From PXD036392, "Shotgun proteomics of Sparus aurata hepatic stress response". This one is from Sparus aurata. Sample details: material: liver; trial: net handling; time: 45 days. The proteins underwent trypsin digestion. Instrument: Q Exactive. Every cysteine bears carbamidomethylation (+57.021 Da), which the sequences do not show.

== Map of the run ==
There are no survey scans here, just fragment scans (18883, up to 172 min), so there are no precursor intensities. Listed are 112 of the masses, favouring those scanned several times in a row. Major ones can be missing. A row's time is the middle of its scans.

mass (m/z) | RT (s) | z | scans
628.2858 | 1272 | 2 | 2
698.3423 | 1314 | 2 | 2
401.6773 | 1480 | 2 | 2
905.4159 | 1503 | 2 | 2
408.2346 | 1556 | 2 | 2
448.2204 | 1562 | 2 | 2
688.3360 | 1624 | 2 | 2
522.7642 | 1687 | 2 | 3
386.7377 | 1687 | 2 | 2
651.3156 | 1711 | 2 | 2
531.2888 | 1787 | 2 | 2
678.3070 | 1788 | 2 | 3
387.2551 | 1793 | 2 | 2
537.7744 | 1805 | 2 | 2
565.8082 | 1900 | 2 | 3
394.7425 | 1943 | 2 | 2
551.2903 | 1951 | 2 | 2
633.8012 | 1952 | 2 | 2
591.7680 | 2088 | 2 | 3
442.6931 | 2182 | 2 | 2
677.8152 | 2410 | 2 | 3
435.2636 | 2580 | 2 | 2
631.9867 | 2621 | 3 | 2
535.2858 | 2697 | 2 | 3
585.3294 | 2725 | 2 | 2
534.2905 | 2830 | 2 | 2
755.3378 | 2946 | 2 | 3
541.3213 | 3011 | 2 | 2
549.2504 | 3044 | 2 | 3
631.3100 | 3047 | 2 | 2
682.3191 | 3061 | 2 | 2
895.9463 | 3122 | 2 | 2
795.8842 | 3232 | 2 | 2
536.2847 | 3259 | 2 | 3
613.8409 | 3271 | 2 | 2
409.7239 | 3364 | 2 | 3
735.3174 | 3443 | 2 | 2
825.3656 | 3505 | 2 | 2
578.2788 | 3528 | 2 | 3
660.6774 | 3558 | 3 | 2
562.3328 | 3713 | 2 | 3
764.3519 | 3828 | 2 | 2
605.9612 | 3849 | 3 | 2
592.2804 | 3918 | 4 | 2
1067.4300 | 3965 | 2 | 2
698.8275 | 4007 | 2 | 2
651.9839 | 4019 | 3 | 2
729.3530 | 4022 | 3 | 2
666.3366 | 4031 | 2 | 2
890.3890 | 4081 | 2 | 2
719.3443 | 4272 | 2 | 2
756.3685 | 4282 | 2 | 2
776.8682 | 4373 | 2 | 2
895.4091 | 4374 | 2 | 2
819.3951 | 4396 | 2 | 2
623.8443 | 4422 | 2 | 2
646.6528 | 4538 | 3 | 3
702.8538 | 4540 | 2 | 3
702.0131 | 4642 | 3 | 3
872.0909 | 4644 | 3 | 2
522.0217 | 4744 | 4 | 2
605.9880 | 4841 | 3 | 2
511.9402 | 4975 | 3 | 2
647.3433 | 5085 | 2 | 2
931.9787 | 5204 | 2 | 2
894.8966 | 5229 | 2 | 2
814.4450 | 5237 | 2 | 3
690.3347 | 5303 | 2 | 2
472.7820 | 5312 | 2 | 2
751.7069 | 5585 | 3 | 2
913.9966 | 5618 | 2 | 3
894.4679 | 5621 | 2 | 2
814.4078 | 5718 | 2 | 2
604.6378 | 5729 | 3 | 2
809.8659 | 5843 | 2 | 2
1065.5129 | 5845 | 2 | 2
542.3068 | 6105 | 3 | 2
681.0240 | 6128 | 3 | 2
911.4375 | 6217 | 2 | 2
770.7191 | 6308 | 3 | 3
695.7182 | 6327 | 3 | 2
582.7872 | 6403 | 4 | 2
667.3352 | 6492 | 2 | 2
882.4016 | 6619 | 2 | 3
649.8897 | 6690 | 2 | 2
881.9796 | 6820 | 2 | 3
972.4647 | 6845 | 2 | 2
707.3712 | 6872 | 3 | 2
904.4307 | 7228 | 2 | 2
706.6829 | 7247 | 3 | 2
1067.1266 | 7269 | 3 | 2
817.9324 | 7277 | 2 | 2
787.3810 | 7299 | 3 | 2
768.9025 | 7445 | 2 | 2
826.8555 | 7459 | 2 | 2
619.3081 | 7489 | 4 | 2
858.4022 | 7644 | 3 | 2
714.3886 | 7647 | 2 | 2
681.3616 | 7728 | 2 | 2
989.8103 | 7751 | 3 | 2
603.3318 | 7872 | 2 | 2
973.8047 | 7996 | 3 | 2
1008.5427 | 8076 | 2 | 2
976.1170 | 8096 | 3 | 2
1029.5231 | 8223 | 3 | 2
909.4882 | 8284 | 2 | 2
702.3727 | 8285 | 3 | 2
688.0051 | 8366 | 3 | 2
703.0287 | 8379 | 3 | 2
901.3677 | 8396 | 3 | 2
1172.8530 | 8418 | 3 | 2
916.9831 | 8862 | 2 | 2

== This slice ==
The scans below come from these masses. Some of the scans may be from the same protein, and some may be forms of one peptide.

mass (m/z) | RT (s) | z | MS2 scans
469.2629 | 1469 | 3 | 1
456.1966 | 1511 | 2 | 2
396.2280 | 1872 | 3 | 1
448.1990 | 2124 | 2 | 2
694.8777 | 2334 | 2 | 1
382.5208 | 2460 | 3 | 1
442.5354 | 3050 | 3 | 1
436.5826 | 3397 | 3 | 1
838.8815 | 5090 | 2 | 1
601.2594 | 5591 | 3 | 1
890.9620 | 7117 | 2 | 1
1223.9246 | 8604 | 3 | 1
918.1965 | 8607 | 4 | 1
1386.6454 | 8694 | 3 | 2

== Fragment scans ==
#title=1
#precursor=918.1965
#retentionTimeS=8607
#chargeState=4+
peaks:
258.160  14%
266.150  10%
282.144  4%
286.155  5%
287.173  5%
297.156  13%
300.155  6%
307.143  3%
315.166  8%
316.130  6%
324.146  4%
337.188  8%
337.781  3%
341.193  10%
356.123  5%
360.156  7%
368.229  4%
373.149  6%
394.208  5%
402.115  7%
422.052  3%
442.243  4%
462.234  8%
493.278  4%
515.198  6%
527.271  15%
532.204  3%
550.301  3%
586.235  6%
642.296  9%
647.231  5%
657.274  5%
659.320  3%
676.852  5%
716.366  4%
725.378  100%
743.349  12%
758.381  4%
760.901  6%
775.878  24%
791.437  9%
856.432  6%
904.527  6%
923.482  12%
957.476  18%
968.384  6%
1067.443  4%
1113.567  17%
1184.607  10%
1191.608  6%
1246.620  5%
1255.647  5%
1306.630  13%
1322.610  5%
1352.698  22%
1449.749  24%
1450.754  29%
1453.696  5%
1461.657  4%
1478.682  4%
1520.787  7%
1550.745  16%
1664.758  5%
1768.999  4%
Candidate: NTVFTNVGETSDGGVWWEGLAPPAAGVTLTDWHGK [99%]
From: phosphoenolpyruvate carboxykinase (GTP) (LOC115570473, A0A671VLK4)
Matched peaks: int. VW-CO 258.160; int. APP 266.150; int. EGL-H2O 282.144; int. VW 286.155; a3 287.173; b3-H2O 297.156; int. EGL 300.155; b3 315.166; int. WE 316.130; int. WH 324.146; int. APPA 337.188; y3 341.193; int. WEG 373.149; int. PPAAG 394.208; b4 462.234; int. PPAAGV 493.278; y4 527.271; y5 642.296; b6-H2O 659.320; y13++ 676.852; y14-H2O++ 716.366; y14++ 725.378; y6 743.349; b7-H2O 758.381; y15++ 760.901; y7 856.432; y8 957.476; y10 1113.567; y11 1184.607; y12 1255.647; y13 1352.698; y14 1449.749; y14 M+1 1450.754; b15-NH3 1461.657; b15 1478.682; y15 1520.787; b16 1664.758

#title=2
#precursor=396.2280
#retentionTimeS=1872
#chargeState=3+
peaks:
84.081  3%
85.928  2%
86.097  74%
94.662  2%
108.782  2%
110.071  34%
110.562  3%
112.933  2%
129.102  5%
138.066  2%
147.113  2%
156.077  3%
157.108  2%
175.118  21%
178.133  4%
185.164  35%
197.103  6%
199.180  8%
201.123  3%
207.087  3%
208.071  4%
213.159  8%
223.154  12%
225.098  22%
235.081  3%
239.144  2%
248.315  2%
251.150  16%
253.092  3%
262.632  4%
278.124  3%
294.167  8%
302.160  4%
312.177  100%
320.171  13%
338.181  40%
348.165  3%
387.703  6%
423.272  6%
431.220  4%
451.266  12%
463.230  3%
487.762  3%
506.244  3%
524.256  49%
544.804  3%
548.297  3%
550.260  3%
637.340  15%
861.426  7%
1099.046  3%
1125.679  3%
Candidate: VLISHLPDHR [99%]
From: phosphoenolpyruvate carboxykinase (GTP) (LOC115570473, A0A671VLK4)
Matched peaks: imm(L/I) 86.097; imm(H) 110.071; y1-H2O 157.108; y1 175.118; a2 185.164; int. SH-CO 197.103; int. IS 201.123; int. SH-H2O 207.087; b2 213.159; int. HL-CO 223.154; int. SH 225.098; int. HL 251.150; int. DH 253.092; y4++ 262.632; y2-H2O 294.167; y2 312.177; int. ISH-H2O 320.171; int. ISH 338.181; y6++ 387.703; y7++ 431.220; int. LISH 451.266; int. HLPD 463.230; y8++ 487.762; y4-H2O 506.244; y4 524.256; y5 637.340; y7 861.426

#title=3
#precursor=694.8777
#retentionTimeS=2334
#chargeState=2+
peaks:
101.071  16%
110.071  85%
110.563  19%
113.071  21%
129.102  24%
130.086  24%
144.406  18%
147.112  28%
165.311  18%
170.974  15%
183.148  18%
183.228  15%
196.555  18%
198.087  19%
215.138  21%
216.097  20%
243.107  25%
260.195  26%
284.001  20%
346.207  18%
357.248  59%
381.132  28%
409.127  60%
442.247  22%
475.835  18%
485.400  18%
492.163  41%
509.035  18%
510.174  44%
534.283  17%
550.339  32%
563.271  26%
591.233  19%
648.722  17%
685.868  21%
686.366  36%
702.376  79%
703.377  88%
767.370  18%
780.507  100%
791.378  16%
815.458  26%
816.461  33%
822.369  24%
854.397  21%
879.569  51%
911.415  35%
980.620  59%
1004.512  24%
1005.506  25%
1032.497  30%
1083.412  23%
Candidate: CQ[-17.0265]HTVGRPLPLK [75%]
From: phosphoenolpyruvate carboxykinase (GTP) (LOC115570473, A0A671VLK4), if the peptide is right
Matched peaks: imm(H) 110.071; y1-H2O 129.102; y1-NH3 130.086; y1 147.112; y2 260.195; y3 357.248; a3 381.132; b3 409.127; b4-H2O 492.163; b4 510.174; y10-H2O++ 550.339; b5-H2O 591.233; parent-H2O++ 685.868; parent-NH3++ 686.366; y7 780.507; b7 822.369; y8 879.569; y9 980.620; b9 1032.497

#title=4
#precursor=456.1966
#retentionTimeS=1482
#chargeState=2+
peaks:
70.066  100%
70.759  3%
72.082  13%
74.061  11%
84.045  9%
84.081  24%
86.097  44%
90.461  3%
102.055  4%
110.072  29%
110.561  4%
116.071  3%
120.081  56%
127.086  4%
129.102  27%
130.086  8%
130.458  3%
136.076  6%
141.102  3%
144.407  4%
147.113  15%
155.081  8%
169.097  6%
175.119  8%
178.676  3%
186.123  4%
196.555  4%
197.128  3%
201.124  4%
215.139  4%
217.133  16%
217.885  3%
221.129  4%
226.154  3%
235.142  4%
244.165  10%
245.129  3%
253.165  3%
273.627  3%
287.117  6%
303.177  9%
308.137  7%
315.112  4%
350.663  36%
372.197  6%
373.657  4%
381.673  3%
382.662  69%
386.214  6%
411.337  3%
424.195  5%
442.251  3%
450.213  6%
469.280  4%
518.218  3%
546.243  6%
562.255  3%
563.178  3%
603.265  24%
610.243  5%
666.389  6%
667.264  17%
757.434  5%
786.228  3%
Candidate: FPGCM[+15.9949]AGR [99%]
From: phosphoenolpyruvate carboxykinase (GTP) (LOC115570473, A0A671VLK4)
Matched peaks: imm(P) 70.066; imm(F) 120.081; int. PG-CO 127.086; int. PG 155.081; y1 175.119; a2 217.133; b2 245.129; y3 303.177; int. PGC 315.112; y7-CH4SO++ 350.663; y7++ 382.662; y4-CH4SO 386.214; parent-CH4SO++ 424.195; y4 450.213; y5-CH4SO 546.243; y6-CH4SO 603.265; y5 610.243; y6 667.264

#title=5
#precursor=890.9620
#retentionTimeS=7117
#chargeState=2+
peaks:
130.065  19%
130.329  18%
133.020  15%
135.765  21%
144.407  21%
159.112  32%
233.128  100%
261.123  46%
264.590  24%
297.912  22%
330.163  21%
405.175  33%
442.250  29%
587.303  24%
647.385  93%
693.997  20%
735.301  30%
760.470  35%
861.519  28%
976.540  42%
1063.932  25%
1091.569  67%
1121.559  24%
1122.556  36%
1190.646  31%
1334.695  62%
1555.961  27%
Candidate: SVPYGSVDDTLPYLVR [90%]
From: Proline dehydrogenase (PRODH2, A0A671YGP0)
Matched peaks: a2 159.112; int. PY-CO 233.128; int. PY 261.123; int. DTL 330.163; int. PYGS 405.175; y10-NH3++ 587.303; y5 647.385; y6 760.470; y7 861.519; y8 976.540; y9 1091.569; y10 1190.646; y12 1334.695

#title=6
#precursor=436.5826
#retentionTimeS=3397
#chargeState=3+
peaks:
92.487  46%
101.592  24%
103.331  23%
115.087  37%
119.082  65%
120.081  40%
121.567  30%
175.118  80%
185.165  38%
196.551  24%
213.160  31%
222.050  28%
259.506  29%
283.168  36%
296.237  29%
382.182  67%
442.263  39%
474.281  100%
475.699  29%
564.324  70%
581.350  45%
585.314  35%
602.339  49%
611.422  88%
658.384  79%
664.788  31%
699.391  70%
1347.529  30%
Candidate: unidentified

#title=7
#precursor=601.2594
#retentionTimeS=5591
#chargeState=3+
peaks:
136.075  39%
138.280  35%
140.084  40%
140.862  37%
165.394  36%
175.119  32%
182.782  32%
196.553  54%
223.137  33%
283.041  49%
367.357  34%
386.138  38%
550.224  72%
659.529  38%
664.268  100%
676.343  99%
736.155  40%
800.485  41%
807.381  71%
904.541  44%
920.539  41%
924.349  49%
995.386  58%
Candidate: RYDDNMEAMLECVR [90%]
From: Proline dehydrogenase (PRODH2, A0A671YGP0)
Matched peaks: imm(Y) 136.075; y1 175.119; b4 550.224; b5 664.268; y5 676.343; y6 807.381; b7 924.349; b8 995.386

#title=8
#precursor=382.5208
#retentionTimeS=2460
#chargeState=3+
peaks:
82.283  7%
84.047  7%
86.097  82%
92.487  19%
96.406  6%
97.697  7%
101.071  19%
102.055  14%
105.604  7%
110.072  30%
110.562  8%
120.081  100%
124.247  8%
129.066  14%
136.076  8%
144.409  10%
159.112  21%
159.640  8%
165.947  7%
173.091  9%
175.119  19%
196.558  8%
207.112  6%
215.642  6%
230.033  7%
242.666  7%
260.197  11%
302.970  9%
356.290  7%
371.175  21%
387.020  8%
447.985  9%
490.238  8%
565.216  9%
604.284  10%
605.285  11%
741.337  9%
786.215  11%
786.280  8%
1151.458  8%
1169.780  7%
Candidate: FSVAHNWER [98%]
From: UDP-glucuronosyltransferase (LOC115582280, A0A671U416)
Matched peaks: imm(E) 102.055; imm(H) 110.072; imm(F) 120.081; y1 175.119; a2 207.112; y5++ 371.175; y3 490.238; y4 604.284; y5 741.337

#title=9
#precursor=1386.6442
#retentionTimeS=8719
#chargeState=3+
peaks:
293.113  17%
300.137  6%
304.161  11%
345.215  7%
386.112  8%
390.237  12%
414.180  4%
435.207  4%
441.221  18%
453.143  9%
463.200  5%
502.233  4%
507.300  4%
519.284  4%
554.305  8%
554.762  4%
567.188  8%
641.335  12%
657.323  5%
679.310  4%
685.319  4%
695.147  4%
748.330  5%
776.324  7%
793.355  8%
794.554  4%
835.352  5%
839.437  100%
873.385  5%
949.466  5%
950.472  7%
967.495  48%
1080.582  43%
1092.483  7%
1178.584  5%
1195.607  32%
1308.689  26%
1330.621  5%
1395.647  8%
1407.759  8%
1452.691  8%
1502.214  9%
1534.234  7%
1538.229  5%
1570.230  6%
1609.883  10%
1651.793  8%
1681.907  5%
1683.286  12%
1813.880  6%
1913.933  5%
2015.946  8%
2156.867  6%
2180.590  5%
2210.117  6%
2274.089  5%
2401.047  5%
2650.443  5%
Candidate: LLYECNPMAYIMEQAGGMATTGSM[+15.9949]NVLDIQPTSIHER [75%]; LLYECNPMAYIMEQAGGM[+15.9949]ATTGSMNVLDIQPTSIHER [15%]; LLYECNPMAYIM[+15.9949]EQAGGMATTGSMNVLDIQPTSIHER [5%]
From: Fructose-1,6-bisphosphatase 1 (fbp1b, A0A671VE97)
Matched peaks under the best match: int. YE 293.113; int. PMA 300.137; y2 304.161; b3 390.237; int. NPMA 414.180; y3 441.221; int. YEC 453.143; int. PMAY 463.200; int. IMEQ 502.233; b4 519.284; y4 554.305; int. YECN 567.188; y5 641.335; b5 679.310; b6-NH3 776.324; b6 793.355; y7 839.437; b7-NH3 873.385; y8-NH3 950.472; y8 967.495; y9 1080.582; b9 1092.483; y10-NH3 1178.584; y10 1195.607; y11 1308.689; y26++ 1395.647; y12 1407.759; y14-NH3 1651.793; y31++ 1683.286; y17 1913.933; y21 2274.089

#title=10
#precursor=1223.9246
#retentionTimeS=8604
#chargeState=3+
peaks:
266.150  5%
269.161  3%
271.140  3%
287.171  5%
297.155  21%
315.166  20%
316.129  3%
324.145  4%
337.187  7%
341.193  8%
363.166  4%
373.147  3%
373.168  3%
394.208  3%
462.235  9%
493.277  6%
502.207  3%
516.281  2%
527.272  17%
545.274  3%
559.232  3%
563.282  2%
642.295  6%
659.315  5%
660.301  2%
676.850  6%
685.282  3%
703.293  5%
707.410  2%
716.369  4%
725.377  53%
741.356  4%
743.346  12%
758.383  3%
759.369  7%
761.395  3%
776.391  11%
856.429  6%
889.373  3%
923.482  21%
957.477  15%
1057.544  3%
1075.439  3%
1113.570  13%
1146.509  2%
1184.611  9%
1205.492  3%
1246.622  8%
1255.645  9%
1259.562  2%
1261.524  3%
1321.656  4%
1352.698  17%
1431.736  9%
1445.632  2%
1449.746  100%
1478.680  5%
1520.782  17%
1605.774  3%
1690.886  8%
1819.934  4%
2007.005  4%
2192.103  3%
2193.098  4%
Same neutral mass as scan 1, in a different charge state and at about the same time. Shared peaks include scan 1's y10, y11, y12, y13, y13++, y14, y14++ and y15.
Candidate: NTVFTNVGETSDGGVWWEGLAPPAAGVTLTDWHGK [98%]
From: phosphoenolpyruvate carboxykinase (GTP) (LOC115570473, A0A671VLK4)
Matched peaks: int. APP 266.150; int. NVG 271.140; a3 287.171; b3-H2O 297.155; b3 315.166; int. WE 316.129; int. WH 324.145; int. APPA 337.187; y3 341.193; int. FTN 363.166; int. WEG 373.147; int. WW 373.168; int. PPAAG 394.208; b4 462.235; int. PPAAGV 493.277; int. WWE 502.207; y4 527.272; b5-H2O 545.274; int. WWEG 559.232; b5 563.282; y5 642.295; b6-H2O 659.315; b6-NH3 660.301; y13++ 676.850; y14-H2O++ 716.369; y14++ 725.377; y6 743.346; b7-H2O 758.383; b7-NH3 759.369; b7 776.391; y7 856.429; y8 957.477; y10 1113.570; y11 1184.611; y12 1255.645; y13 1352.698; y14-H2O 1431.736; y14 1449.746; b15 1478.680; y15 1520.782; y17 1690.886; y18 1819.934; y20 2192.103; y20 M+1 2193.098

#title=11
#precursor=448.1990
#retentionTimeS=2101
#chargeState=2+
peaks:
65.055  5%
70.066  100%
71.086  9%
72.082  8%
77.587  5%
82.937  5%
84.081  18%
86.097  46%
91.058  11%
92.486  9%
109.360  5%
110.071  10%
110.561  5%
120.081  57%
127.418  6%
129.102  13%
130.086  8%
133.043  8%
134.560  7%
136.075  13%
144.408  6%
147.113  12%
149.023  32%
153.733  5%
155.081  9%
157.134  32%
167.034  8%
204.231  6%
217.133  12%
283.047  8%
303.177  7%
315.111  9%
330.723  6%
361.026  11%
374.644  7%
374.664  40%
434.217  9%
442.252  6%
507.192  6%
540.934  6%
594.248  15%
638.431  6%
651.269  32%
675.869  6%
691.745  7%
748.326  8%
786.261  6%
Relative to scan 4, the neutral mass is about 16.00 Da lighter. The peaks in common include that scan's y3. Shifted by that mass, divided by the ion's charge: that scan's y4 to 434.217, y5 to 594.248, y6 to 651.269, y7++ to 374.664.
Candidate: FPGCMAGR [99%]
From: phosphoenolpyruvate carboxykinase (GTP) (LOC115570473, A0A671VLK4)
Matched peaks: imm(P) 70.066; imm(F) 120.081; imm(C(cam)) 133.043; int. PG 155.081; a2 217.133; y3 303.177; int. PGC 315.111; y7++ 374.664; y4 434.217; y5 594.248; y6 651.269; y7 748.326

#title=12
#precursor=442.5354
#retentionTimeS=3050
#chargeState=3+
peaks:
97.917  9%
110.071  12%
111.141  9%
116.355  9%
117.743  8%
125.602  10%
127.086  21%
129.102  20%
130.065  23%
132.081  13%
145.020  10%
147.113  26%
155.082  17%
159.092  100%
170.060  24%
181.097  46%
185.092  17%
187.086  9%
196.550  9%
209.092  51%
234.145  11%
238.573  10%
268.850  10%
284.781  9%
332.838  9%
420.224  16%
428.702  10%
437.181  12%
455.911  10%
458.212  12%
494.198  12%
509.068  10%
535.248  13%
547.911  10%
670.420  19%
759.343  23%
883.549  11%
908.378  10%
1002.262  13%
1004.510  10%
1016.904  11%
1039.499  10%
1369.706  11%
Candidate: EPWGPSHDWSK [99%]
From: Carboxymethylenebutenolidase homolog (CMBL, A0A671XEN8)
Matched peaks: imm(H) 110.071; y1-H2O 129.102; y1 147.113; imm(W) 159.092; b2-H2O 209.092; y2 234.145; y3 420.224; y7++ 428.702; int. PSHD 437.181; y4 535.248; y6 759.343

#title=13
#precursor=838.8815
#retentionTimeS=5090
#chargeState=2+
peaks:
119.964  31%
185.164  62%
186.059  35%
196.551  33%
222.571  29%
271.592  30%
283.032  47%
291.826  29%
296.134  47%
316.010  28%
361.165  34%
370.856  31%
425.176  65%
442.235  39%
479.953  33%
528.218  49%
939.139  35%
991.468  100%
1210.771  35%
Candidate: SAHEFNPENFLDEK [60%]
From: Cytochrome P450, family 2, subfamily X, polypeptide 9 (LOC115586055, A0A671VJ39), if the peptide is right
Matched peaks: b3 296.134; b4 425.176; int. HEFN 528.218; y8 991.468

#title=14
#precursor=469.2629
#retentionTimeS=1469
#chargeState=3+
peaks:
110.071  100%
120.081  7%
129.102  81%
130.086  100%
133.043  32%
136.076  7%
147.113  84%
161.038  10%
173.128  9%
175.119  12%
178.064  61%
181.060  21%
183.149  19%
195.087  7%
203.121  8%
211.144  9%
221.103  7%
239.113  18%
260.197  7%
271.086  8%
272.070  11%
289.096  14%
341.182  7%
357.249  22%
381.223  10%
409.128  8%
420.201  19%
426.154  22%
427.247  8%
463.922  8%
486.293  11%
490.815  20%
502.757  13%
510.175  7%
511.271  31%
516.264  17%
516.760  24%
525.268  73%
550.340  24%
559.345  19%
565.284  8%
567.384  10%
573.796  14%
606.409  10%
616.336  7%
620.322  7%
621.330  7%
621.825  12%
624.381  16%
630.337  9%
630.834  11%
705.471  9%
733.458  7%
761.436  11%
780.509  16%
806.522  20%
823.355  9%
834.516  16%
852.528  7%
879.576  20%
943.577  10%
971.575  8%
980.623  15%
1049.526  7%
Candidate: CQHTVGRPLPLK [99%]
From: phosphoenolpyruvate carboxykinase (GTP) (LOC115570473, A0A671VLK4)
Matched peaks: imm(H) 110.071; y1-H2O 129.102; y1-NH3 130.086; a1 133.043; y1 147.113; int. PL-CO 183.149; int. PL 211.144; int. HT-H2O 221.103; int. HT 239.113; y2 260.197; b2-H2O 271.086; b2-NH3 272.070; b2 289.096; y3 357.249; b3-NH3 409.128; b7++ 420.201; b3 426.154; y9++ 490.815; b4-NH3 510.175; b9-H2O++ 516.264; b9-NH3++ 516.760; b9++ 525.268; y10-H2O++ 550.340; y10++ 559.345; b10-NH3++ 565.284; y5 567.384; b10++ 573.796; b11-H2O++ 621.330; b11-NH3++ 621.825; b11++ 630.337; b11++ M+1 630.834; y7 780.509; y8 879.576; y9 980.623; b9 1049.526

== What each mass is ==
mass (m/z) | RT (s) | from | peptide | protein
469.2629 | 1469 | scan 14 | CQHTVGRPLPLK | phosphoenolpyruvate carboxykinase (GTP) (A0A671VLK4)
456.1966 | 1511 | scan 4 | FPGCM[+15.9949]AGR | phosphoenolpyruvate carboxykinase (GTP) (A0A671VLK4)
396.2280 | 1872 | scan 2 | VLISHLPDHR | phosphoenolpyruvate carboxykinase (GTP) (A0A671VLK4)
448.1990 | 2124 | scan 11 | FPGCMAGR | phosphoenolpyruvate carboxykinase (GTP) (A0A671VLK4)
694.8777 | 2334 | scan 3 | CQ[-17.0265]HTVGRPLPLK (uncertain) | phosphoenolpyruvate carboxykinase (GTP) (A0A671VLK4), if the peptide is right
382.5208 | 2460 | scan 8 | FSVAHNWER | UDP-glucuronosyltransferase (A0A671U416)
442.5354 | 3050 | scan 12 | EPWGPSHDWSK | CMBL
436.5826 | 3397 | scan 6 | unknown | -
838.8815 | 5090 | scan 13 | SAHEFNPENFLDEK (uncertain) | Cytochrome P450, family 2, subfamily X, polypeptide 9 (A0A671VJ39), if the peptide is right
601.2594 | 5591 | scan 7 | RYDDNMEAMLECVR | PRODH2
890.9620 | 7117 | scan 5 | SVPYGSVDDTLPYLVR | PRODH2
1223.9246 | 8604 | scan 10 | NTVFTNVGETSDGGVWWEGLAPPAAGVTLTDWHGK | phosphoenolpyruvate carboxykinase (GTP) (A0A671VLK4)
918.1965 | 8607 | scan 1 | NTVFTNVGETSDGGVWWEGLAPPAAGVTLTDWHGK | phosphoenolpyruvate carboxykinase (GTP) (A0A671VLK4)
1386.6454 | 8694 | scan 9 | LLYECNPMAYIMEQAGGMATTGSM[+15.9949]NVLDIQPTSIHER (site uncertain) | fbp1b

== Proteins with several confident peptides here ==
- Scans 1, 2, 4, 10, 11 and 14: 4 peptides of phosphoenolpyruvate carboxykinase (GTP) (LOC115570473, A0A671VLK4). These scans cover residues 142-149, 205-216, 230-239 and 367-401 of its 627 residues. Scan 3 may belong here too.
- Scans 5 and 7: 2 peptides of Proline dehydrogenase (PRODH2, A0A671YGP0). These scans cover residues 142-155 and 412-427 of its 474 residues.